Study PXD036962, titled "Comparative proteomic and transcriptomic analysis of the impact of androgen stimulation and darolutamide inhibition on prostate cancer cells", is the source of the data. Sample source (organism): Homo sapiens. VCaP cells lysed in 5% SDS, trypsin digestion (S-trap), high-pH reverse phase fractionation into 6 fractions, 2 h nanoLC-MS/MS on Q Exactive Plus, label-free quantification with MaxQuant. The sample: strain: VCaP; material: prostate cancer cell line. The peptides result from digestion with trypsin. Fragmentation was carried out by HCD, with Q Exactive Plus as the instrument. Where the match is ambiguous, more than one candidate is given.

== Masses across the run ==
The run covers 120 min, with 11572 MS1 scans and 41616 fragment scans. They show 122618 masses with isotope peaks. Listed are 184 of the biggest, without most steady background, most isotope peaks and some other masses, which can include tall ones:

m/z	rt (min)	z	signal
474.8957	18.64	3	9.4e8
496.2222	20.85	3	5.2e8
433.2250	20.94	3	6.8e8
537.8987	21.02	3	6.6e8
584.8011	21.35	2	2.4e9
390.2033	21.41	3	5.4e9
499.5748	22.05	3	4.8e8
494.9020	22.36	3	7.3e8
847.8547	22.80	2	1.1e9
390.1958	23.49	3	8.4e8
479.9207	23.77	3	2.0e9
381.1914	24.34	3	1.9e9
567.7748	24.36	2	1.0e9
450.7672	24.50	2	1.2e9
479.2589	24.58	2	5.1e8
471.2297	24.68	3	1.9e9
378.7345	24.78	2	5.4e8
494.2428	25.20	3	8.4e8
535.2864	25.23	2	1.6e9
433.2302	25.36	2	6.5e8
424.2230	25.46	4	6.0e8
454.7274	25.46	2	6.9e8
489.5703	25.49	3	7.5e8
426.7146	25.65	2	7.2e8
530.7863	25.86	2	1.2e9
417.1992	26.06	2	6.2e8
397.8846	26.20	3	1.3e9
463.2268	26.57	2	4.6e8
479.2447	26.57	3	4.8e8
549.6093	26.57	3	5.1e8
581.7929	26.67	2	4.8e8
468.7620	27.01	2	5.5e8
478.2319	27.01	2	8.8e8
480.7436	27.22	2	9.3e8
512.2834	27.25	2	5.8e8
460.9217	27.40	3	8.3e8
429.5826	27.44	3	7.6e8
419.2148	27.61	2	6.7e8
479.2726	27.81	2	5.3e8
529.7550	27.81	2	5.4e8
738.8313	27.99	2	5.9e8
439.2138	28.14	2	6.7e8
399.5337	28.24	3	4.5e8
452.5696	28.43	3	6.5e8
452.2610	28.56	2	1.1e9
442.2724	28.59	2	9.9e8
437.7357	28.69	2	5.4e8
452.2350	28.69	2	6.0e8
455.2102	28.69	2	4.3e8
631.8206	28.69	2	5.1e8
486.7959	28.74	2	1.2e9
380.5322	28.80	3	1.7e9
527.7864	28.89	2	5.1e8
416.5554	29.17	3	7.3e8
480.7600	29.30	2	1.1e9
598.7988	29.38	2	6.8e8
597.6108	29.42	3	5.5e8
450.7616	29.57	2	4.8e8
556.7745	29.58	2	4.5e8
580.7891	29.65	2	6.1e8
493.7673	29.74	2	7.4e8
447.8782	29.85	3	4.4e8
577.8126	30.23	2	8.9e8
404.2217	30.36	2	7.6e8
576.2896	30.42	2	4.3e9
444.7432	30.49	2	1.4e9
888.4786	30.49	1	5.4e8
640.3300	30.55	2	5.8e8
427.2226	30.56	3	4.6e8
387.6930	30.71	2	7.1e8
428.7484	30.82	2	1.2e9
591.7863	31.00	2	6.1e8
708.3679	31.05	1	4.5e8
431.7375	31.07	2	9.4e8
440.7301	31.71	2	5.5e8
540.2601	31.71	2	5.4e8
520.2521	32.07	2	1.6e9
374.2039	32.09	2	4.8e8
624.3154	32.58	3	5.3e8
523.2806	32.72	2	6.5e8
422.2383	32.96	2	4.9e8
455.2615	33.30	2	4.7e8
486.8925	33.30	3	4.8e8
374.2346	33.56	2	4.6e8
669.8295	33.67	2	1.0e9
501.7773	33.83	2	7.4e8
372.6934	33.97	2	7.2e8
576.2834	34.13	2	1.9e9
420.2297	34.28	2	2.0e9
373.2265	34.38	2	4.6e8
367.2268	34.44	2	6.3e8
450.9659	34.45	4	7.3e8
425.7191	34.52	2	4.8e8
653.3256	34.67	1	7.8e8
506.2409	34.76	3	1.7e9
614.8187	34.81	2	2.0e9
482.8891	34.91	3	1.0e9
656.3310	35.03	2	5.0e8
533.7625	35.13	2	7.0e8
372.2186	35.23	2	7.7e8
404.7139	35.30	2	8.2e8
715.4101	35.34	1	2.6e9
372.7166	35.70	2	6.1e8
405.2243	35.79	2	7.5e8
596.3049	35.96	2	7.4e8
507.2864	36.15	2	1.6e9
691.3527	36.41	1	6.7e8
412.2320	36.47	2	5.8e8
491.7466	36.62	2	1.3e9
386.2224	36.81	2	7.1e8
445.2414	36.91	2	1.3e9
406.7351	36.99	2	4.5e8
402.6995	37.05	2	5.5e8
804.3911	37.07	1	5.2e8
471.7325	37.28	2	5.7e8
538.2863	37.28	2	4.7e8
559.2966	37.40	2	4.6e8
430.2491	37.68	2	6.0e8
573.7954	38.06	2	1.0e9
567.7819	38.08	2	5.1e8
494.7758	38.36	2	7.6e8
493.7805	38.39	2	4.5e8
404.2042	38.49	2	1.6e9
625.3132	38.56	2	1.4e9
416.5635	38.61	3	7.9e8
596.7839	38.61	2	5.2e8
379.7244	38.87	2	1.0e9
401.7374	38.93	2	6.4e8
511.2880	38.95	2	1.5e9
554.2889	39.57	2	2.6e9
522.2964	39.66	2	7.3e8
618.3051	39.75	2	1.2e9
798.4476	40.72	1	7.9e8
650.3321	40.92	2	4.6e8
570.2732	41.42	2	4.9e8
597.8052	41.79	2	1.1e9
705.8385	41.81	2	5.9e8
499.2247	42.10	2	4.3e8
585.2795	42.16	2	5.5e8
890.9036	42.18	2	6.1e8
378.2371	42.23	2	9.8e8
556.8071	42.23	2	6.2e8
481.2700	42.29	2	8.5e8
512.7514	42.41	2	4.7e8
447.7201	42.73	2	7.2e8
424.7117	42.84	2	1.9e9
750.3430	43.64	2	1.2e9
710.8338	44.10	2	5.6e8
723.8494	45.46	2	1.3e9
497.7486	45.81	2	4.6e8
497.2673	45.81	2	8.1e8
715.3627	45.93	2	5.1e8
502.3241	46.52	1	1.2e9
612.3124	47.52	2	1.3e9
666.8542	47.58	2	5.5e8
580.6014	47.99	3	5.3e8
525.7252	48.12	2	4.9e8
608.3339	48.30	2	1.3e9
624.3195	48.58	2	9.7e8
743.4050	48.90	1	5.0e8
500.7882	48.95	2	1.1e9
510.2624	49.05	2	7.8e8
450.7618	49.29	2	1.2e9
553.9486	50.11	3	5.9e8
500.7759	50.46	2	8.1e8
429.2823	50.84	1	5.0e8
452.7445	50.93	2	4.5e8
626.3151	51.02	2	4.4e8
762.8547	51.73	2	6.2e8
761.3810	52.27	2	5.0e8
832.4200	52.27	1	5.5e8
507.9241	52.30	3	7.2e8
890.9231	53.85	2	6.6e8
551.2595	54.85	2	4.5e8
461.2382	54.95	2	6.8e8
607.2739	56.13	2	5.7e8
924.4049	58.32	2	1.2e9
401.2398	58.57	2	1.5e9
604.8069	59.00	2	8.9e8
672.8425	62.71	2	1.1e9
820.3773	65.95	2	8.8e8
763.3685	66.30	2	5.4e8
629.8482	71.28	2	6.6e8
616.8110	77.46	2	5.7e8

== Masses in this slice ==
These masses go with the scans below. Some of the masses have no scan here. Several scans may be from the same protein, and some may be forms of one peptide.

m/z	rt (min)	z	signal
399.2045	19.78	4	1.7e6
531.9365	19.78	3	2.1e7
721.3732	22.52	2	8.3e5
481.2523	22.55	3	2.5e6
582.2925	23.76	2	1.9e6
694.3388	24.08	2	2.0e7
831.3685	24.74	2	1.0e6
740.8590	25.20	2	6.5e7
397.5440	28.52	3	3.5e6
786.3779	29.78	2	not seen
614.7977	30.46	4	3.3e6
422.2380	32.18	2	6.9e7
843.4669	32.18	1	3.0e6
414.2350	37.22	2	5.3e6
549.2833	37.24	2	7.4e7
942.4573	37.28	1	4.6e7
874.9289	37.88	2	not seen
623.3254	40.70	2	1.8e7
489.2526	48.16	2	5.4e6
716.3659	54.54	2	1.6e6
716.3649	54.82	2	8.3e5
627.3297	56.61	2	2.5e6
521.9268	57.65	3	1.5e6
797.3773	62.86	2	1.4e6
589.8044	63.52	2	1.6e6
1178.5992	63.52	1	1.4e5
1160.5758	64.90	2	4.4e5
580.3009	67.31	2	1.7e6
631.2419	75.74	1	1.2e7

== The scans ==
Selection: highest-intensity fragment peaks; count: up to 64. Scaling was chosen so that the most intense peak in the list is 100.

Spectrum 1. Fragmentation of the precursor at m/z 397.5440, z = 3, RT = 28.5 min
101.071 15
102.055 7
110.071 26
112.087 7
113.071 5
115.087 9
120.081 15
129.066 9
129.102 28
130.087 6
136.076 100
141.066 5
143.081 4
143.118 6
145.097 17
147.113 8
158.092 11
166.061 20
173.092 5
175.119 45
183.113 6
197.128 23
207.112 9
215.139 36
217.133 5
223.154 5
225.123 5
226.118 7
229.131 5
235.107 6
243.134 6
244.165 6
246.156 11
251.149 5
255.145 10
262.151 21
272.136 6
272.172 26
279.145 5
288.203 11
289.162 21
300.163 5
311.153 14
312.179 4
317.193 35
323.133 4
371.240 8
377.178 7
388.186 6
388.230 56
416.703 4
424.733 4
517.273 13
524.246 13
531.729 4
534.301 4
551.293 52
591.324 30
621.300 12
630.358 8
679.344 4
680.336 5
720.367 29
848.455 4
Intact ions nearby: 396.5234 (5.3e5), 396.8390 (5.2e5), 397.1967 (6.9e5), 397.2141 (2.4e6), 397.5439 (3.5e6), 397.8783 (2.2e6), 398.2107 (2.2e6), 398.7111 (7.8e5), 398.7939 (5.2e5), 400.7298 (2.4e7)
Marked peaks: 175.119 y1; 272.172 y2; 371.240 y3; 534.301 y4; 591.324 y5; 720.367 y6; 848.455 y7; 424.733 y7 2+; 158.092 y1-NH3; 255.145 y2-NH3; 517.273 y4-NH3; 102.055 Imm-E; 112.087 Imm-R-NH3; 136.076 Imm-Y
Best match: LNDKEGYVPR
Estimated probability: 0.99
Next best: none
Protein: Apoptosis-stimulating of p53 protein 2 (TP53BP2, Q13625)

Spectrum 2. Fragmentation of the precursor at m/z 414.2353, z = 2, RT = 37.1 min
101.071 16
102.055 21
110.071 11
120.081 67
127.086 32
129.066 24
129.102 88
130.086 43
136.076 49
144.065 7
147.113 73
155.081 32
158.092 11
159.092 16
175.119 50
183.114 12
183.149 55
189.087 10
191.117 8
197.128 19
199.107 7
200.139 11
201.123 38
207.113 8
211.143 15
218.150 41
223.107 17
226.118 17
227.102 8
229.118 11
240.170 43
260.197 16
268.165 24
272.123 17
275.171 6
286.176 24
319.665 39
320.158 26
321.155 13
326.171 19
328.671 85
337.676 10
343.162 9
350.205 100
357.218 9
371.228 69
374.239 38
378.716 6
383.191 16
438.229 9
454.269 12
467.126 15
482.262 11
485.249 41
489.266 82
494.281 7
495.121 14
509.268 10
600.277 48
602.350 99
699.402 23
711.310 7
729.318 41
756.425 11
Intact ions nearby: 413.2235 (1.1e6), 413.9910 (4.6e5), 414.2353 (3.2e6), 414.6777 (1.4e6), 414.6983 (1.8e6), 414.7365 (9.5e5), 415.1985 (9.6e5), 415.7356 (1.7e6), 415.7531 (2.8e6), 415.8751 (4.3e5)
Marked peaks: 147.113 y1; 218.150 y2; 374.239 y4; 489.266 y5; 602.350 y6; 699.402 y7; 350.205 y7 2+; 756.425 y8; 378.716 y8 2+; 129.066 b2; 226.118 b3; 129.102 y1-H2O; 130.086 y1-NH3; 200.139 y2-H2O; 201.123 y2-NH3; 101.071 a2; 268.165 internal GPL; 272.123 internal DGV; 326.171 internal PLD; 343.162 internal DGVA; 383.191 internal GPLD; 482.262 internal PLDGV
Best match: AGPLDGVAK
Estimated probability: 0.99
Next best: none
Protein: Single-minded homolog 2 (SIM2, Q14190)

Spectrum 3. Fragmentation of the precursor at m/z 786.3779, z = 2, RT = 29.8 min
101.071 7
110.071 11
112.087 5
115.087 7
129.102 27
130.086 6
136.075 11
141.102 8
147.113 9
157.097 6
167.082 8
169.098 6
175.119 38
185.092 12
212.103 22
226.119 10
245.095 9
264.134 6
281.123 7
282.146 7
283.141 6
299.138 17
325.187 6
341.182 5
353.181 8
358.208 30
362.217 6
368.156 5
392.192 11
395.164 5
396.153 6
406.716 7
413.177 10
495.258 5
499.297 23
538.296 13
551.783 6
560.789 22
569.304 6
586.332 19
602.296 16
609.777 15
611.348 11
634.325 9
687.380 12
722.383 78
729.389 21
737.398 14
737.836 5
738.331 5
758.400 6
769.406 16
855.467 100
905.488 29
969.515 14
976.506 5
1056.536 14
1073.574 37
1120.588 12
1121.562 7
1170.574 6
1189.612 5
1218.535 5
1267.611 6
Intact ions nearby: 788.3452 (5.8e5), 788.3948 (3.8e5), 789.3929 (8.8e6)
Marked peaks: 175.119 y1; 499.297 y5; 586.332 y6; 687.380 y7; 855.467 y9; 969.515 y10; 1056.536 y11; 1170.574 y12; 634.325 y13 2+; 569.304 y6-NH3; 212.103 internal PGG; 283.141 internal NPA; 325.187 internal PGGI; 413.177 internal PNSN; 112.087 Imm-R-NH3
Best match: ESSPNSNPATSPGGIR at M+1
Estimated probability: 0.99
Next best: none
Protein: 5'-AMP-activated protein kinase subunit gamma-2 (PRKAG2, Q9UGJ0)

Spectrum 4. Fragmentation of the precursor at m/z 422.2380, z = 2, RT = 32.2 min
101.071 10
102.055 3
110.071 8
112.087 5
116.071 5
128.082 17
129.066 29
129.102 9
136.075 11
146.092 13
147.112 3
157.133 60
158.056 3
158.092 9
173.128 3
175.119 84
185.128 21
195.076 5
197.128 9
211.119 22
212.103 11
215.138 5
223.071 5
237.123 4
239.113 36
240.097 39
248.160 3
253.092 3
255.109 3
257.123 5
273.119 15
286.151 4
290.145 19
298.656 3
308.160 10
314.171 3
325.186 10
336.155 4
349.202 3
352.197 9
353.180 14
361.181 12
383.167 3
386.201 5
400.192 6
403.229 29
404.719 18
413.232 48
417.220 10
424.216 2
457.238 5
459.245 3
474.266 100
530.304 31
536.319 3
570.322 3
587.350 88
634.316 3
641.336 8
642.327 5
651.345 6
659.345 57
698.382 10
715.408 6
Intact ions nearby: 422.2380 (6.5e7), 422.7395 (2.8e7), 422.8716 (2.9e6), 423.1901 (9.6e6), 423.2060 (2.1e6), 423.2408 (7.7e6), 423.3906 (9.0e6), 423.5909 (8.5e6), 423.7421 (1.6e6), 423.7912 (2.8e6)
Marked peaks: 175.119 y1; 290.145 y2; 403.229 y3; 474.266 y4; 587.350 y5; 715.408 y6; 257.123 b2; 158.092 y1-NH3; 273.119 y2-NH3; 386.201 y3-NH3; 457.238 y4-NH3; 570.322 y5-NH3; 698.382 y6-NH3; 349.202 y6-H2O 2+; 239.113 b2-H2O; 240.097 b2-NH3; 352.197 b3-H2O; 353.180 b3-NH3; 424.216 b4-NH3; 536.319 b5-H2O; 651.345 b6-H2O; 101.071 a1; 413.232 precursor-H2O 2+; 157.133 internal IA-CO; 185.128 internal IA; 112.087 Imm-R-NH3
Best match: QQIALDR
Estimated probability: 0.95
Next best: QQLLADR - 0.05
Another sequence also explains some of the peaks.
Protein: UBX domain-containing protein 4 (UBXN4, Q92575)

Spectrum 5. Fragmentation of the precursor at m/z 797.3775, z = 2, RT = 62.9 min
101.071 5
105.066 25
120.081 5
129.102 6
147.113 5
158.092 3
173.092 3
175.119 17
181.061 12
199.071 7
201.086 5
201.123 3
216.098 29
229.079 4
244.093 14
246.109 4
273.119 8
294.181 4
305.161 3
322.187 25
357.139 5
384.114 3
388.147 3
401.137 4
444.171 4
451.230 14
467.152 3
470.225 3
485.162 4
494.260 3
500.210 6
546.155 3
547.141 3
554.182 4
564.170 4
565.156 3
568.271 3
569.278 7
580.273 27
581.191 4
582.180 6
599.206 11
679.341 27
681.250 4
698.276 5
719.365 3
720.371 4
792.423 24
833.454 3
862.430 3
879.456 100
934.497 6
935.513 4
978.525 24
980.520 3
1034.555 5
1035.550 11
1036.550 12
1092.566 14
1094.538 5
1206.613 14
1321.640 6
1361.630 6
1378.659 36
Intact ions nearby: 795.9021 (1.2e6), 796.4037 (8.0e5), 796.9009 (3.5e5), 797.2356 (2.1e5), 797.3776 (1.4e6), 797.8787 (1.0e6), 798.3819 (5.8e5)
Marked peaks: 175.119 y1; 322.187 y2; 451.230 y3; 580.273 y4; 679.341 y5; 792.423 y6; 879.456 y7; 978.525 y8; 1092.566 y9; 1206.613 y10; 1321.640 y11; 1378.659 y12; 216.098 b2; 273.119 b3; 388.147 b4; 158.092 y1-NH3; 305.161 y2-NH3; 862.430 y7-NH3; 1361.630 y12-NH3; 199.071 b2-NH3; 485.162 b5-NH3; 599.206 b6-NH3; 698.276 b7-NH3; 201.123 internal SL; 101.071 Imm-Q; 120.081 Imm-F
Best match: SQGDNNVSLVEEFR
Estimated probability: 0.99
Next best: none
Protein: Ubiquitin carboxyl-terminal hydrolase 3 (USP3, Q9Y6I4)

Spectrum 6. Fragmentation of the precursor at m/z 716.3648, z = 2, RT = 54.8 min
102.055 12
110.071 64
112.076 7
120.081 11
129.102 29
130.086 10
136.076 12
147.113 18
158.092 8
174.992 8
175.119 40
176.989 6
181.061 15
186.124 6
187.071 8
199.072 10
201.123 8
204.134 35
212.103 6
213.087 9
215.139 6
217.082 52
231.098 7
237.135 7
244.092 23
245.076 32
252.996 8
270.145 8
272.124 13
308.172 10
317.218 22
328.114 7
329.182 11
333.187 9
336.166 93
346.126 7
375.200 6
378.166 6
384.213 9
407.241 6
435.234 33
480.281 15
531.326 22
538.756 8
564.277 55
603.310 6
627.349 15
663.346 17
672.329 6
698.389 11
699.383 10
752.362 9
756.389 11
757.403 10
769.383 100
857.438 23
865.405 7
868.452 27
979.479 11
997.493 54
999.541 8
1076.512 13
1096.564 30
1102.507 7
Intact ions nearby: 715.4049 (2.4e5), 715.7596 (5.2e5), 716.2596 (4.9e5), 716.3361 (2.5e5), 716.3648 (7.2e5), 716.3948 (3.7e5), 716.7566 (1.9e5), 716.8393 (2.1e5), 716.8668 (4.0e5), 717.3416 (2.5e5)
Marked peaks: 175.119 y1; 375.200 y3; 672.329 y6; 769.383 y7; 868.452 y8; 997.493 y9; 1096.564 y10; 336.166 b3; 435.234 b4; 564.277 b5; 663.346 b6; 158.092 y1-NH3; 752.362 y7-NH3; 979.479 y9-H2O; 308.172 a3; 407.241 a4; 237.135 internal HV; 272.124 internal AEA; 102.055 Imm-E; 110.071 Imm-H
Best match: (fo)-GIHVEVPPAEAER
Estimated probability: 0.80
Next best: none
Protein: Electron transfer flavoprotein subunit beta (ETFB, P38117), if the peptide is right

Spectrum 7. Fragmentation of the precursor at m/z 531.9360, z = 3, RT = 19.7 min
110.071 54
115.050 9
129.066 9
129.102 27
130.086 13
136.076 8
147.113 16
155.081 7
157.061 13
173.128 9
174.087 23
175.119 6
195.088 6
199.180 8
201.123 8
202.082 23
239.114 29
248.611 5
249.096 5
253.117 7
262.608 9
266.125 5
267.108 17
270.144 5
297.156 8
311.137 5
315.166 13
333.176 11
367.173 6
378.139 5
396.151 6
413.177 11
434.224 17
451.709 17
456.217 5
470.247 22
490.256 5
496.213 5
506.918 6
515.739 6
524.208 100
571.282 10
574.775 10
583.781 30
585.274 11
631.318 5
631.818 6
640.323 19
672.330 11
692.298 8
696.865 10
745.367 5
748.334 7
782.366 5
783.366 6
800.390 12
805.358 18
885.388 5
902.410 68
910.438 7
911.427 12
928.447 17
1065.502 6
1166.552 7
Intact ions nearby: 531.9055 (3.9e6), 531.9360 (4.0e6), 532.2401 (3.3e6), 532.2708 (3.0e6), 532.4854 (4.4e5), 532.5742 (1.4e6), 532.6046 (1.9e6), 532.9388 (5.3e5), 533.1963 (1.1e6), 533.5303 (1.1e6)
Marked peaks: 147.113 y1; 333.176 y3; 434.224 y4; 571.282 y5; 672.330 y6; 800.390 y7; 928.447 y8; 1065.502 y9; 1166.552 y10; 583.781 y10 2+; 640.323 y11 2+; 696.865 y12 2+; 202.082 b2; 315.166 b3; 631.318 b11 2+; 129.102 y1-H2O; 130.086 y1-NH3; 783.366 y7-NH3; 910.438 y8-H2O; 911.427 y8-NH3; 456.217 y8-NH3 2+; 574.775 y10-H2O 2+; 297.156 b3-H2O; 174.087 a2; 173.128 internal SL-CO; 201.123 internal SL; 239.114 internal TH; 266.125 internal HQ; 367.173 internal THQ; 110.071 Imm-H; 631.818 b11 2+ isotope
Best match: NSLITHQQTHTGEK
Estimated probability: 0.99
Next best: none
Protein: Isoform 2 of Zinc finger protein 615 (ZNF615, Q8N8J6-2) (or a close relative)
Further peaks fit a co-eluting peptide: HEEQPAPGYDTHGR (3+), giving 175.119 y1; 267.108 b2; 396.151 b3; 470.247 y4; 524.208 b4; 585.274 y5; 692.298 b6; 748.334 y6; 805.358 y7; 902.410 y8

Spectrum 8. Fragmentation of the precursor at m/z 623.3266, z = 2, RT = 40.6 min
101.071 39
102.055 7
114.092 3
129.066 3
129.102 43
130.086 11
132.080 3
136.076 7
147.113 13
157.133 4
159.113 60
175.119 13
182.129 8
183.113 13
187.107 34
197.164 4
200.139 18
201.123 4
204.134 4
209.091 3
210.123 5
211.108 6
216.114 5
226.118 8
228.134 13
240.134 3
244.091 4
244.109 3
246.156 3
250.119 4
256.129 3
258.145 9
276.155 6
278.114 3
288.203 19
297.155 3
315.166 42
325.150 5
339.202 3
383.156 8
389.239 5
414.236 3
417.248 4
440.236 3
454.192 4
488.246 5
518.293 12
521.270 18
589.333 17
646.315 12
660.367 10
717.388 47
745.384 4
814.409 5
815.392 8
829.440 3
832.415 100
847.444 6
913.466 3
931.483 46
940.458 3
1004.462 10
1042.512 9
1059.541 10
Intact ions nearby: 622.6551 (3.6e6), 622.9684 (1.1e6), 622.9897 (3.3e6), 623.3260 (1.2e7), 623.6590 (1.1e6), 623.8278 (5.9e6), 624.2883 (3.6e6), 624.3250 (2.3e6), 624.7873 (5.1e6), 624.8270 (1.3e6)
Marked peaks: 175.119 y1; 288.203 y2; 417.248 y3; 518.293 y4; 589.333 y5; 660.367 y6; 717.388 y7; 832.415 y8; 931.483 y9; 1059.541 y10; 187.107 b2; 315.166 b3; 414.236 b4; 814.409 y8-H2O; 815.392 y8-NH3; 913.466 y9-H2O; 1042.512 y10-NH3; 521.270 y10-H2O 2+; 297.155 b3-H2O; 159.113 a2; 129.066 internal GA; 200.139 internal VQ-CO; 228.134 internal VQ; 244.091 internal N(deam)GA; 101.071 Imm-Q; 102.055 Imm-E
Best match: SVQVN(deam)GAATELR
Estimated probability: 0.99
Next best: none
Protein: La-related protein 4B (LARP4B, Q92615)

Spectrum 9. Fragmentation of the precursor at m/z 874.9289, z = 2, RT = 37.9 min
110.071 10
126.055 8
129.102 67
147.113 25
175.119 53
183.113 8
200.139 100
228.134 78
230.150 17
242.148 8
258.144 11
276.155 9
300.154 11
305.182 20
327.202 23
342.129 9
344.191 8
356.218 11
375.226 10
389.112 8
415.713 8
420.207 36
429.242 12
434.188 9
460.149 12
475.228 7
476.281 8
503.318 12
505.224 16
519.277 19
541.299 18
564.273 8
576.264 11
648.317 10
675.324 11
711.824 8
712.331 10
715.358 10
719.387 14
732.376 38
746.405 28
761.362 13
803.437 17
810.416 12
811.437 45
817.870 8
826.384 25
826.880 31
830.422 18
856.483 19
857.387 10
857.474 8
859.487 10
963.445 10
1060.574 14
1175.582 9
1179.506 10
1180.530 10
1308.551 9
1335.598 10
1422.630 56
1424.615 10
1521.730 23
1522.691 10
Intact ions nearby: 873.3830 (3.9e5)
Marked peaks: 147.113 y1; 276.155 y2; 375.226 y3; 503.318 y4; 746.405 y7; 859.487 y8; 1060.574 y10; 1175.582 y11; 1335.598 y12; 1422.630 y13; 711.824 y13 2+; 1521.730 y14; 761.362 y14 2+; 228.134 b2; 327.202 b3; 129.102 y1-H2O; 258.144 y2-H2O; 200.139 a2; 242.148 internal IGA; 712.331 y13 2+ isotope
Best match: NIVSC(cam)DSNIGADKVEK
Estimated probability: 0.99
Next best: none
Protein: Zinc finger protein 280D (ZNF280D, Q6N043)

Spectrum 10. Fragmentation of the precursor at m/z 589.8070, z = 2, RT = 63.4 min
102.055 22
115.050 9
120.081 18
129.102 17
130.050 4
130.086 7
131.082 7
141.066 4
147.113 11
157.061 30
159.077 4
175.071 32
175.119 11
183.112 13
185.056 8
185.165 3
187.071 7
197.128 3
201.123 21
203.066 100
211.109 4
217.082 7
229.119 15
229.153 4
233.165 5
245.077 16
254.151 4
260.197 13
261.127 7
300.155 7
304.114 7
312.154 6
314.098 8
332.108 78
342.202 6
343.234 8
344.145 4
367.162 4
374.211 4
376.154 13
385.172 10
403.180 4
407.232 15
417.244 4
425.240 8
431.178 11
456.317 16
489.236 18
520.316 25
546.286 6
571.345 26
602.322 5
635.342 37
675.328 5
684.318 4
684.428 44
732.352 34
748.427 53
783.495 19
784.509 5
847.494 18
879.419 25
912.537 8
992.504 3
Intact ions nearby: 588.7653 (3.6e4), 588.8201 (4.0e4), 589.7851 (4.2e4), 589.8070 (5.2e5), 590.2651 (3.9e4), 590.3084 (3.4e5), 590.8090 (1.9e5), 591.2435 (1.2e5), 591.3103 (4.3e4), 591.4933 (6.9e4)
Marked peaks: 147.113 y1; 260.197 y2; 407.232 y3; 520.316 y4; 635.342 y5; 748.427 y6; 847.494 y7; 546.286 y9 2+; 203.066 b2; 332.108 b3; 431.178 b4; 129.102 y1-H2O; 130.086 y1-NH3; 343.234 y3-CH4SO; 456.317 y4-CH4SO; 571.345 y5-CH4SO; 684.428 y6-CH4SO; 783.495 y7-CH4SO; 912.537 y8-CH4SO; 185.056 b2-H2O; 314.098 b3-H2O; 175.071 a2; 304.114 a3; 403.180 a4; 201.123 internal EV-CO; 211.109 internal EV-H2O; 217.082 internal DE-CO; 229.119 internal EV; 245.077 internal DE; 261.127 internal LM(ox); 342.202 internal EVI; 344.145 internal DEV; 374.211 internal LM(ox)I; 376.154 internal DLM(ox); 489.236 internal IDLM(ox); 102.055 Imm-E
Best match: SDEVIDLM(ox)IK
Estimated probability: 0.90
Next best: none
Protein: PHD finger protein 10 (PHF10, Q8WUB8)
Further peaks fit a co-eluting peptide: ADLFGEELER (2+), giving 175.119 y1; 187.071 b2; 300.155 b3; 417.244 y3; 675.328 y5; 732.352 y6; 879.419 y7; 992.504 y8

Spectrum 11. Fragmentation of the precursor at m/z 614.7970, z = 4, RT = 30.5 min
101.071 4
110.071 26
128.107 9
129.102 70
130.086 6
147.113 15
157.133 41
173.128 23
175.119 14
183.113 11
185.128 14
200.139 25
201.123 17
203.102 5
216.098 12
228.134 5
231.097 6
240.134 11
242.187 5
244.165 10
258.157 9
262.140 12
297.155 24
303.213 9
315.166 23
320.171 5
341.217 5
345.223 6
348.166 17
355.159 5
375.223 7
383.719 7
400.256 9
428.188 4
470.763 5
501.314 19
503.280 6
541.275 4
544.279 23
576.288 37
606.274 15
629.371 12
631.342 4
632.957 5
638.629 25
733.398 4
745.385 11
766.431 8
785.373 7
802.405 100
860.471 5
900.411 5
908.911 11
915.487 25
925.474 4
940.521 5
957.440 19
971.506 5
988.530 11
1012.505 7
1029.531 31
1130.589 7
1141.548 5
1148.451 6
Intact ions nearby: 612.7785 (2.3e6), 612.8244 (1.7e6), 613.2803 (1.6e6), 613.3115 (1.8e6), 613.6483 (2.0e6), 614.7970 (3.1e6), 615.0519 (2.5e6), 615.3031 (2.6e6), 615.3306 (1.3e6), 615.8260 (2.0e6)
Marked peaks: 175.119 y1; 345.223 y3; 501.314 y5; 629.371 y6; 766.431 y7; 383.719 y7 2+; 908.911 y17 2+; 606.274 y17 3+; 957.440 y18 2+; 638.629 y18 3+; 185.128 b2; 157.133 a2; 101.071 Imm-Q; 110.071 Imm-H
Best match: AITEKPPGGHEEAEEDHQGVGLR
Estimated probability: 0.90
Next best: none
Protein: RBBP8 N-terminal-like protein (RBBP8NL, Q8NC74)
Further peaks fit a co-eluting peptide: VTNIGNQQIDK (2+), giving 147.113 y1; 201.123 b2; 262.140 y2; 315.166 b3; 375.223 y3; 503.280 y4; 631.342 y5; 745.385 y6; 802.405 y7; 915.487 y8; 1029.531 y9

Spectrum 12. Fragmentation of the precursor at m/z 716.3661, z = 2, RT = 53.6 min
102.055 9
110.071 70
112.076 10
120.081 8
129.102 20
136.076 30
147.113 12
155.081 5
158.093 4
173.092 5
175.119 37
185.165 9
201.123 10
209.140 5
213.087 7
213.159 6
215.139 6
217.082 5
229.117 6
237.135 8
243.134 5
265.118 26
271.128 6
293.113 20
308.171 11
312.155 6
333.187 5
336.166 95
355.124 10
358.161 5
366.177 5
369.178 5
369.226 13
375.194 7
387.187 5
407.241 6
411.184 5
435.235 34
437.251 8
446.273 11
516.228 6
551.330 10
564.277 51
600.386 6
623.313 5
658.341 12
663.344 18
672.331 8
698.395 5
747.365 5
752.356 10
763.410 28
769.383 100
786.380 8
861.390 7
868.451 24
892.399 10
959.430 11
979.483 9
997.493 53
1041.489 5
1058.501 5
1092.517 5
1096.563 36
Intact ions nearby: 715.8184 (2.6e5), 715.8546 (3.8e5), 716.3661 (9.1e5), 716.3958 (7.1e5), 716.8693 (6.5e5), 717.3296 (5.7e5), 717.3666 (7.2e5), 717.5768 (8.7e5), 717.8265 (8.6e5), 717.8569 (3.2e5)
Marked peaks: 175.119 y1; 672.331 y6; 769.383 y7; 868.451 y8; 997.493 y9; 1096.563 y10; 336.166 b3; 435.235 b4; 564.277 b5; 663.344 b6; 158.093 y1-NH3; 752.356 y7-NH3; 979.483 y9-H2O; 308.171 a3; 407.241 a4; 201.123 internal VE-CO; 209.140 internal HV-CO; 229.117 internal VE; 237.135 internal HV; 366.177 internal HVE; 369.178 internal PAEA; 102.055 Imm-E; 110.071 Imm-H
Best match: (fo)-GIHVEVPPAEAER
Estimated probability: 0.85
Next best: none
Protein: Electron transfer flavoprotein subunit beta (ETFB, P38117)

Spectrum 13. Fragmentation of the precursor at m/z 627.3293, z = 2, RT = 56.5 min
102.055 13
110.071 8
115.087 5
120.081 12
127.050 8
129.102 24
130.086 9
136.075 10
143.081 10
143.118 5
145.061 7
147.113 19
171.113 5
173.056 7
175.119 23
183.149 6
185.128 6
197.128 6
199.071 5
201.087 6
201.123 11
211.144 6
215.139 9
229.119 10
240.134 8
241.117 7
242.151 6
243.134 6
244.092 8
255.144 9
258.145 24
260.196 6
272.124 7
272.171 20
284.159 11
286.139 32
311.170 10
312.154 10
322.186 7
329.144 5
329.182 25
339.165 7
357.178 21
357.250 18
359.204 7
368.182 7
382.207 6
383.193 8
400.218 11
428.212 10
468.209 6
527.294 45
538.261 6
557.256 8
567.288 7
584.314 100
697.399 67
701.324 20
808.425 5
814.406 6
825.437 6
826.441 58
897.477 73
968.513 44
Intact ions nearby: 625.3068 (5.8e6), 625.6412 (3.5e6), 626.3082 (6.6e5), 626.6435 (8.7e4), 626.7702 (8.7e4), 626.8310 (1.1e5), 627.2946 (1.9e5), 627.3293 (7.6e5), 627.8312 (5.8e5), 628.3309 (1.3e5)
Marked peaks: 175.119 y1; 272.171 y2; 359.204 y3; 527.294 y5; 584.314 y6; 697.399 y7; 826.441 y8; 897.477 y9; 968.513 y10; 173.056 b2; 286.139 b3; 357.178 b4; 428.212 b5; 557.256 b6; 255.144 y2-NH3; 567.288 y6-NH3; 808.425 y8-H2O; 339.165 b4-H2O; 145.061 a2; 258.145 a3; 329.182 a4; 400.218 a5; 115.087 internal AA-CO; 143.081 internal AA; 143.118 internal GL-CO; 171.113 internal GL; 185.128 internal LA; 201.087 internal AE; 215.139 internal EL-CO; 242.151 internal GLA; 243.134 internal EL; 272.124 internal AAE; 102.055 Imm-E
Best match: N(deam)GLAAELGPASPR
Estimated probability: 0.98
Next best: none
Protein: Sphingosine-1-phosphate phosphatase 1 (SGPP1, Q9BX95)

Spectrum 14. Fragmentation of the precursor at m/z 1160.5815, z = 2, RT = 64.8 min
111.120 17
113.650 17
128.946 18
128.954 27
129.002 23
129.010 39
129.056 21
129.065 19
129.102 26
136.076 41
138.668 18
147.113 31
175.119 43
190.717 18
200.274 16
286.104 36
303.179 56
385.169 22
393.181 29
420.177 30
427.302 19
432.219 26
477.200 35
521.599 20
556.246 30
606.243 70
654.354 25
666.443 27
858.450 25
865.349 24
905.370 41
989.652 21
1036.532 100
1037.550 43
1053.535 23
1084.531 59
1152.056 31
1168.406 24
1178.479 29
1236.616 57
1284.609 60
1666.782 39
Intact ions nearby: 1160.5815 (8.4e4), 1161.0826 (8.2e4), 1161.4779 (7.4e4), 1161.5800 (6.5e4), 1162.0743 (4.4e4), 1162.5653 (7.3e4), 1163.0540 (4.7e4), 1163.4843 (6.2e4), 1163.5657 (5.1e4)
Marked peaks: 175.119 y1; 303.179 y2; 432.219 y3; 1084.531 y9; 1284.609 y11; 1666.782 y15; 1053.535 y19 2+; 286.104 b3; 385.169 b4; 654.354 b6; 1036.532 b10; 1236.616 b12; 1152.056 precursor-NH3 2+
Best match: (fo)-GEAVLRPGLDAEPELSPEEQR
Estimated probability: 0.35
Next best: none
Protein: Protein cholesin (CHLSN, Q9BRJ6), if the peptide is right

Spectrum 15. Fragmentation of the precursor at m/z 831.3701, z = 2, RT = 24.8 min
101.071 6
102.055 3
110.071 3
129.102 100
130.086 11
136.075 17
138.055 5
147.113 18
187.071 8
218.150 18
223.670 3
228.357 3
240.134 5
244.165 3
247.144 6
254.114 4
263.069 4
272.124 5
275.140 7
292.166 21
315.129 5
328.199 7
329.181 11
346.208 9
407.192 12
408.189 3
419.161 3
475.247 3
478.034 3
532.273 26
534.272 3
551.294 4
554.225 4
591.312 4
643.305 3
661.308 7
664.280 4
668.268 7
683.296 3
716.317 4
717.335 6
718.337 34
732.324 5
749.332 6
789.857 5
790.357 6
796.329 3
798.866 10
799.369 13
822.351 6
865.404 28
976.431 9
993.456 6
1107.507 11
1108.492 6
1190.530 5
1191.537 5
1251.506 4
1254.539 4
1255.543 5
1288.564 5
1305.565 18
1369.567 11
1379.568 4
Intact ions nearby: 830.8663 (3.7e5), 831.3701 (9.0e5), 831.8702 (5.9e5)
Marked peaks: 147.113 y1; 218.150 y2; 346.208 y3; 475.247 y4; 532.273 y5; 661.308 y6; 718.337 y7; 865.404 y8; 993.456 y9; 1107.507 y10; 1254.539 y11; 1369.567 y12; 749.332 y13 2+; 292.166 b2; 407.192 b3; 554.225 b4; 668.268 b5; 796.329 b6; 129.102 y1-H2O; 130.086 y1-NH3; 328.199 y3-H2O; 329.181 y3-NH3; 643.305 y6-H2O; 976.431 y9-NH3; 1305.565 y12-CH4SO; 717.335 y13-CH4SO 2+; 275.140 b2-NH3; 798.866 precursor-CH4SO 2+; 822.351 precursor-NH3 2+; 187.071 internal GE; 263.069 internal DM(ox); 315.129 internal GEQ; 101.071 Imm-Q; 102.055 Imm-E; 136.075 Imm-Y; 799.369 precursor-CH4SO 2+ isotope; 1255.543 y11 isotope
Best match: YKDM(ox)NQFGEGEQAK at M+1
Estimated probability: 0.99
Next best: none
Protein: Vigilin (HDLBP, Q00341)

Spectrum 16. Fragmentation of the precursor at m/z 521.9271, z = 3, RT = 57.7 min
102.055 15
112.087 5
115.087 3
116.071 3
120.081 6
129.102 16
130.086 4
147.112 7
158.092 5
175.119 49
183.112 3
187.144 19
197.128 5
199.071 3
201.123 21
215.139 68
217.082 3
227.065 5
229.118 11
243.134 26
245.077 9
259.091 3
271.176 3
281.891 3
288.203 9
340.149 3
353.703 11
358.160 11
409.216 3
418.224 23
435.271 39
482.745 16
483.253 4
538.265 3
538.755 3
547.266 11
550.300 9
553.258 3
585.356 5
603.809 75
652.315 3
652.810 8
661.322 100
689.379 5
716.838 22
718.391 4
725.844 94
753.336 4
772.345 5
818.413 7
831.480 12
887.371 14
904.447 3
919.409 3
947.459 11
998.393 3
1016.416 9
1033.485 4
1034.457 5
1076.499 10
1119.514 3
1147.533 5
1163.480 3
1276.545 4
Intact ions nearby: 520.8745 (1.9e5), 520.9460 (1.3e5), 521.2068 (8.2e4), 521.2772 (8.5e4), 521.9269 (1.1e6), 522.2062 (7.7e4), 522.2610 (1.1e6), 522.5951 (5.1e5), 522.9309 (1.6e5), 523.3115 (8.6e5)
Marked peaks: 175.119 y1; 288.203 y2; 435.271 y3; 550.300 y4; 353.703 y5 2+; 418.224 y6 2+; 482.745 y7 2+; 547.266 y8 2+; 603.809 y9 2+; 661.322 y10 2+; 725.844 y11 2+; 243.134 b2; 358.160 b3; 158.092 y1-NH3; 271.176 y2-NH3; 689.379 y5-NH3; 818.413 y6-NH3; 409.216 y6-H2O 2+; 947.459 y7-NH3; 1076.499 y8-NH3; 538.265 y8-H2O 2+; 538.755 y8-NH3 2+; 652.315 y10-H2O 2+; 652.810 y10-NH3 2+; 716.838 y11-H2O 2+; 340.149 b3-H2O; 215.139 a2; 201.123 internal DL-CO; 217.082 internal ED-CO; 227.065 internal ED-H2O; 229.118 internal DL; 245.077 internal ED; 259.091 internal EE; 102.055 Imm-E; 112.087 Imm-R-NH3; 120.081 Imm-F
Best match: IEDLEEERDFLR
Estimated probability: 0.99
Next best: none
Protein: Coiled-coil domain-containing protein 106 (CCDC106, Q9BWC9)

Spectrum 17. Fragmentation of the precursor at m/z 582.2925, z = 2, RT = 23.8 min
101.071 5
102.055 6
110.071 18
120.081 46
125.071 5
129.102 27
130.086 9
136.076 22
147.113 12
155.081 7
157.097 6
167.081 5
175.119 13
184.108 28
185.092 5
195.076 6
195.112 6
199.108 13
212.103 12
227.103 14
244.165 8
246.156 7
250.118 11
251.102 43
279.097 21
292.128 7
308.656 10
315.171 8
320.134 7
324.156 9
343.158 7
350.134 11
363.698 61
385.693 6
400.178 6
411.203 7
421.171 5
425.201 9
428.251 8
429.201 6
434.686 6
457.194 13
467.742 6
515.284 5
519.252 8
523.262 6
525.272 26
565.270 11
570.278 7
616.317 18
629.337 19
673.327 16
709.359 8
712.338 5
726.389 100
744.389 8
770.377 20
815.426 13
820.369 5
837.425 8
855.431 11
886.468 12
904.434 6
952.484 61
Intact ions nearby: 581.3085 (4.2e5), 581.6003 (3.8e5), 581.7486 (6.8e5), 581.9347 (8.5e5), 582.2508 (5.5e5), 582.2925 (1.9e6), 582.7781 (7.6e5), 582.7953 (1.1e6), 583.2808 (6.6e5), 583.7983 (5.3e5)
Marked peaks: 175.119 y1; 246.156 y2; 629.337 y6; 315.171 y6 2+; 726.389 y7; 363.698 y7 2+; 855.431 y8; 952.484 y9; 525.272 y10 2+; 212.103 b2; 709.359 y7-NH3; 837.425 y8-H2O; 467.742 y9-H2O 2+; 195.076 b2-NH3; 292.128 b3-NH3; 421.171 b4-NH3; 184.108 a2; 195.112 internal PP; 199.108 internal PE-CO; 227.103 internal PE; 324.156 internal PPE; 102.055 Imm-E
Best match: NPPEPPANTAR
Estimated probability: 0.99
Next best: none
Protein: Single-minded homolog 2 (SIM2, Q14190)

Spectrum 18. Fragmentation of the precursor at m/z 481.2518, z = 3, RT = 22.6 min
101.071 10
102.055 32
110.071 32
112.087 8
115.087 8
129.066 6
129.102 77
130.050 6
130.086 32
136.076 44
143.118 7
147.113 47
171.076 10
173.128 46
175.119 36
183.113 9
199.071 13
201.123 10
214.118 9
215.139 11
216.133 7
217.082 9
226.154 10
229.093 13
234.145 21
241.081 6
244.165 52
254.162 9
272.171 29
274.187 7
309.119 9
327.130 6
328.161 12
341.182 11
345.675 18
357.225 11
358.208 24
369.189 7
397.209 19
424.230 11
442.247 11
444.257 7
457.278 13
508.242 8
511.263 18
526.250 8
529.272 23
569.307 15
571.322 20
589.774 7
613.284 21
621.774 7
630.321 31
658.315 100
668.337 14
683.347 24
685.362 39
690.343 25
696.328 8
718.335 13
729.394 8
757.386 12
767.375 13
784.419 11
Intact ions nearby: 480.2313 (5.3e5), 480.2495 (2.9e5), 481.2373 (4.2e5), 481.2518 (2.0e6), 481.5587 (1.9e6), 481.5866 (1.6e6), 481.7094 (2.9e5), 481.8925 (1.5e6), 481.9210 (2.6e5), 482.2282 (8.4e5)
Marked peaks: 147.113 y1; 244.165 y2; 358.208 y3; 457.278 y4; 571.322 y5; 685.362 y6; 254.162 b2; 442.247 b4; 529.272 b5; 658.315 b6; 757.386 b7; 129.102 y1-H2O; 130.086 y1-NH3; 226.154 y2-H2O; 341.182 y3-NH3; 668.337 y6-NH3; 424.230 b4-H2O; 511.263 b5-H2O; 630.321 a6; 328.161 internal VNN; 102.055 Imm-E; 112.087 Imm-R-NH3
Best match: RPSTSEVNNVNPK
Estimated probability: 0.99
Next best: none
Protein: Zinc finger protein 280D (ZNF280D, Q6N043)
Further peaks fit a co-eluting peptide: SIRPDNM(ox)SEYSK (3+), giving 201.123 b2; 234.145 y2; 357.225 b3; 397.209 y3; 526.250 y4; 569.307 b5; 613.284 y5; 683.347 b6

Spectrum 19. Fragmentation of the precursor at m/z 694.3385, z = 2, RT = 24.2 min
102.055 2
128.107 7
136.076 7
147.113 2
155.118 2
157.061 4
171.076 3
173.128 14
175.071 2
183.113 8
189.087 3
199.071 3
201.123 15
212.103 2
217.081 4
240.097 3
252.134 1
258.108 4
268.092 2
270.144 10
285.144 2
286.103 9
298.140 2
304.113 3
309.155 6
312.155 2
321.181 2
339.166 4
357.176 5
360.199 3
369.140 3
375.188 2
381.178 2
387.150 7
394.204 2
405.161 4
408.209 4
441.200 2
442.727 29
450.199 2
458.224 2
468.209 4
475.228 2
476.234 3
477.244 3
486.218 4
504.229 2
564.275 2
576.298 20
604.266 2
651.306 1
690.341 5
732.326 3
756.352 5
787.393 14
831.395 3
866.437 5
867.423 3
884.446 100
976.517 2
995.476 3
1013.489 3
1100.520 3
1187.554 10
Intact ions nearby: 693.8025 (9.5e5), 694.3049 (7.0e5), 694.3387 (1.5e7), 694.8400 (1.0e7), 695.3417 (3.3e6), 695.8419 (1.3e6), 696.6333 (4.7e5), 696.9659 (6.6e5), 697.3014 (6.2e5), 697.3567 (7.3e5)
Marked peaks: 147.113 y1; 321.181 y3; 408.209 y4; 576.298 y6; 690.341 y7; 787.393 y8; 394.204 y8 2+; 884.446 y9; 442.727 y9 2+; 1013.489 y10; 1100.520 y11; 1187.554 y12; 201.123 b2; 375.188 b4; 504.229 b5; 866.437 y9-H2O; 867.423 y9-NH3; 995.476 y10-H2O; 183.113 b2-H2O; 270.144 b3-H2O; 357.176 b4-H2O; 486.218 b5-H2O; 173.128 a2; 476.234 a5; 157.061 internal SS-H2O; 171.076 internal TS-H2O; 175.071 internal SS; 189.087 internal TS; 199.071 internal SE-H2O; 212.103 internal PN; 217.081 internal SE; 286.103 internal SSE-H2O; 304.113 internal SSE; 309.155 internal PPN; 405.161 internal TSSE; 477.244 internal PPNPA; 564.275 internal PPNPAS; 102.055 Imm-E
Best match: VTSSEPPNPASSSK
Estimated probability: 0.99
Next best: none
Protein: UBX domain-containing protein 4 (UBXN4, Q92575)

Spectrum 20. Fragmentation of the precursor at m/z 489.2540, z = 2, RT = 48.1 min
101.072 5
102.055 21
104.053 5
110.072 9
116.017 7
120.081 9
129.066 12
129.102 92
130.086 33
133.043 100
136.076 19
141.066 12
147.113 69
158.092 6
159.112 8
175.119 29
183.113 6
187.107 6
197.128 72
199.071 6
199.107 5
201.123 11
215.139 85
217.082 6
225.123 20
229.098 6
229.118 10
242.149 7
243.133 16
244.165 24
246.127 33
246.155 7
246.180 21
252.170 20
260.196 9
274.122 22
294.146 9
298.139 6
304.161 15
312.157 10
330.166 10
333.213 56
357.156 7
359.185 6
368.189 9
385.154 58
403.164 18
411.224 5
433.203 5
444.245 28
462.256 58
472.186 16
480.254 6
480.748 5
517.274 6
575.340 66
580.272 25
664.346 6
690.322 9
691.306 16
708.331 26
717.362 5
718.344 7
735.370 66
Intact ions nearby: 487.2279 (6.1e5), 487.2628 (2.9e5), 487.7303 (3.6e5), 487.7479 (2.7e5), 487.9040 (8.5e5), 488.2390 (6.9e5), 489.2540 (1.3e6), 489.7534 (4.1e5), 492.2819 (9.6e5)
Marked peaks: 147.113 y1; 246.180 y2; 333.213 y3; 462.256 y4; 575.340 y5; 735.370 y6; 368.189 y6 2+; 243.133 b2; 403.164 b3; 129.102 y1-H2O; 130.086 y1-NH3; 444.245 y4-H2O; 717.362 y6-H2O; 718.344 y6-NH3; 359.185 y6-H2O 2+; 225.123 b2-H2O; 385.154 b3-H2O; 102.055 a1; 215.139 a2; 159.112 internal SV-CO; 187.107 internal SV; 199.071 internal ES-H2O; 217.082 internal ES; 246.127 internal LC(cam)-CO; 274.122 internal LC(cam); 312.157 internal LES-H2O; 330.166 internal LES; 133.043 Imm-C(cam)
Best match: ELC(cam)LESVK
Estimated probability: 0.99
Next best: none
Protein: Breast cancer metastasis-suppressor 1-like protein (BRMS1L, Q5PSV4)

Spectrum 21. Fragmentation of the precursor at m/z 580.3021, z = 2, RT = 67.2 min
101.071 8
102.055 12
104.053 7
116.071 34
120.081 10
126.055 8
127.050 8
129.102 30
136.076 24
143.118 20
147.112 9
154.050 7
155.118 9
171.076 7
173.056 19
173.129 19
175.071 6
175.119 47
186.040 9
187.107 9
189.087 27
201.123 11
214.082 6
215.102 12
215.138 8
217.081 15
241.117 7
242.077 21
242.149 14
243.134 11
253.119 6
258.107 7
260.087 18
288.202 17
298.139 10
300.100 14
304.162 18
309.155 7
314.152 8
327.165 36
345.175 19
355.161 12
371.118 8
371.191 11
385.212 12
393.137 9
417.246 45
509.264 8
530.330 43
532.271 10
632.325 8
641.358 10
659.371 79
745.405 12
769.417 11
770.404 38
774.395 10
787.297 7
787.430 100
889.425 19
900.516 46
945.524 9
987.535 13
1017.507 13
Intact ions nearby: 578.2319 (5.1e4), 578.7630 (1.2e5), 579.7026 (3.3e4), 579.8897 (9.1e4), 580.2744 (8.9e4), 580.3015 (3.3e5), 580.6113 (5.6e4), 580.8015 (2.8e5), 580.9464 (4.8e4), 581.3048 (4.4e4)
Marked peaks: 175.119 y1; 304.162 y2; 417.246 y3; 530.330 y4; 659.371 y5; 787.430 y6; 900.516 y7; 173.056 b2; 260.087 b3; 641.358 y5-H2O; 769.417 y6-H2O; 770.404 y6-NH3; 385.212 y6-H2O 2+; 242.077 b3-H2O; 355.161 b4-H2O; 173.129 internal SL-CO; 201.123 internal SL; 215.138 internal EI-CO; 242.149 internal LQ; 243.134 internal EI; 258.107 internal QE; 371.191 internal LQE; 101.071 Imm-Q; 102.055 Imm-E
Best match: GN(deam)SLQEILER
Estimated probability: 0.98
Next best: none
Protein: Vigilin (HDLBP, Q00341)

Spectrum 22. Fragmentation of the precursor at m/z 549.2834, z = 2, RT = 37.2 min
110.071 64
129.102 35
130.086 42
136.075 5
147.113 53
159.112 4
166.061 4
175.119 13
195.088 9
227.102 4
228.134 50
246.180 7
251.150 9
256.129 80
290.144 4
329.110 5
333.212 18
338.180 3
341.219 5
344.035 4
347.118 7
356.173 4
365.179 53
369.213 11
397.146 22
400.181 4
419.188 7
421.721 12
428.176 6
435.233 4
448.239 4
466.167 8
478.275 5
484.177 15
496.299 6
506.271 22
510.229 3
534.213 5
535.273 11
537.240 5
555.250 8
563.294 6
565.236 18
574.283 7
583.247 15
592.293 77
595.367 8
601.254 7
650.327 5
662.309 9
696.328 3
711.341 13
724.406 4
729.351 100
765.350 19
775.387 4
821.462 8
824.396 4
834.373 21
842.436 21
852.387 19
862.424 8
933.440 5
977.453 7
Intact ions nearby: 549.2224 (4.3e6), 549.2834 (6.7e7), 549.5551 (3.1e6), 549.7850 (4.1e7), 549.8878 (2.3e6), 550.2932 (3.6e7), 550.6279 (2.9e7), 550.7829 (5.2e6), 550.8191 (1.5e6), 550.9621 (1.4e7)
Marked peaks: none
Best match: no reliable match

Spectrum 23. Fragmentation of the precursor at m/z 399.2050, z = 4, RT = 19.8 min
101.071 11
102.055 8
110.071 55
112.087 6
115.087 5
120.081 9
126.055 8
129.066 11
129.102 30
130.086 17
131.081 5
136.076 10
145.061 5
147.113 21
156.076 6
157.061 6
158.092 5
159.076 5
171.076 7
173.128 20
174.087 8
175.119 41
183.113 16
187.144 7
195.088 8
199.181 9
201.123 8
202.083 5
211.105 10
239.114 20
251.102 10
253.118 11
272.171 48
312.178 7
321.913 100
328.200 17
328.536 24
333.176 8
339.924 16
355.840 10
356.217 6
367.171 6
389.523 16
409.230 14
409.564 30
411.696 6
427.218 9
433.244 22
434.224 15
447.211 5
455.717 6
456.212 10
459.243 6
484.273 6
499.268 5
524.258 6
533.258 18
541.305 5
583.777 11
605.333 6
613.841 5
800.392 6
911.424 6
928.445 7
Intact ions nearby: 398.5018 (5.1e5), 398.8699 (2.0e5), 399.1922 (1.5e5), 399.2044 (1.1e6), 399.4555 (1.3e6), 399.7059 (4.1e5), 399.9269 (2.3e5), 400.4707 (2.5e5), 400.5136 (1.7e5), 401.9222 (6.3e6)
Same neutral mass as scan 7, in a different charge state and at about the same time. The peaks in common include scan 7's b2, y1, y3, y4, y7, y8 and y10 2+.
Marked peaks: 147.113 y1; 333.176 y3; 434.224 y4; 800.392 y7; 928.445 y8; 533.258 y9 2+; 355.840 y9 3+; 583.777 y10 2+; 389.523 y10 3+; 427.218 y11 3+; 202.083 b2; 129.102 y1-H2O; 130.086 y1-NH3; 911.424 y8-NH3; 455.717 y8-H2O 2+; 456.212 y8-NH3 2+; 524.258 y9-H2O 2+; 174.087 a2; 367.171 internal THQ; 101.071 Imm-Q; 102.055 Imm-E; 110.071 Imm-H
Best match: NSLITHQQTHTGEK
Estimated probability: 0.99
Next best: none
Protein: Isoform 2 of Zinc finger protein 615 (ZNF615, Q8N8J6-2) (or a close relative)

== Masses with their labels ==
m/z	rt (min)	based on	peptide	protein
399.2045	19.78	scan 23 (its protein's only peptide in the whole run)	NSLITHQQTHTGEK	ZNF615 (or a close relative) (rests on one peptide)
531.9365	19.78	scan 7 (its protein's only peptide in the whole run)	NSLITHQQTHTGEK	ZNF615 (or a close relative) (rests on one peptide)
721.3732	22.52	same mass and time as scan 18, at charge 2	RPSTSEVNNVNPK	ZNF280D
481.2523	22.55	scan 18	RPSTSEVNNVNPK	ZNF280D
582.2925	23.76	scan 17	NPPEPPANTAR	SIM2
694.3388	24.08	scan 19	VTSSEPPNPASSSK	UBXN4
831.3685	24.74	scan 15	YKDM(ox)NQFGEGEQAK at M+1	HDLBP
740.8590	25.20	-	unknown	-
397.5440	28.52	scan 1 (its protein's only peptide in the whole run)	LNDKEGYVPR	TP53BP2 (rests on one peptide)
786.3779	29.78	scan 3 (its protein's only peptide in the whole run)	ESSPNSNPATSPGGIR at M+1	PRKAG2 (rests on one peptide)
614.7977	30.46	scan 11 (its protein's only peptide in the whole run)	AITEKPPGGHEEAEEDHQGVGLR	RBBP8NL (rests on one peptide)
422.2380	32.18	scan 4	QQIALDR	UBXN4
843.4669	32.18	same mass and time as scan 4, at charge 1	QQIALDR	UBXN4
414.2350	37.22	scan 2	AGPLDGVAK	SIM2
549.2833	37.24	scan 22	unknown	-
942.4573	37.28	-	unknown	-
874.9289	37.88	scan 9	NIVSC(cam)DSNIGADKVEK	ZNF280D
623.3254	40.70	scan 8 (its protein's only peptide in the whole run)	SVQVN(deam)GAATELR	LARP4B (rests on one peptide)
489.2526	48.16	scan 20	ELC(cam)LESVK	BRMS1L
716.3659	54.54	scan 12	(fo)-GIHVEVPPAEAER	ETFB
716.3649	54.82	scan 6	(fo)-GIHVEVPPAEAER (uncertain)	ETFB, if the peptide is right
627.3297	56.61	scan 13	N(deam)GLAAELGPASPR	SGPP1
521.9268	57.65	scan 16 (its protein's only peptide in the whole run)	IEDLEEERDFLR	CCDC106 (rests on one peptide)
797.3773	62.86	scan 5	SQGDNNVSLVEEFR	USP3
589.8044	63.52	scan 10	SDEVIDLM(ox)IK	PHF10
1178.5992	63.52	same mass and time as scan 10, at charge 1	SDEVIDLM(ox)IK	PHF10
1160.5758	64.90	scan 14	(fo)-GEAVLRPGLDAEPELSPEEQR (only a guess)	CHLSN, if the peptide is right
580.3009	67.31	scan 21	GN(deam)SLQEILER	HDLBP
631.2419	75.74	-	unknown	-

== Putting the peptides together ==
- Scans 2 and 17: 2 peptides of Single-minded homolog 2 (SIM2, Q14190). These scans cover residues 70-78 and 507-517 of its 667 residues.
- Scans 4 and 19: 2 peptides of UBX domain-containing protein 4 (UBXN4, Q92575). These scans cover residues 270-276 and 446-459 of its 508 residues.
- Scans 9 and 18: 2 peptides of Zinc finger protein 280D (ZNF280D, Q6N043). These scans cover residues 177-189 and 823-838 of its 979 residues.
- Scans 15 and 21: 2 peptides of Vigilin (HDLBP, Q00341). These scans cover residues 89-102 and 315-324 of its 1268 residues.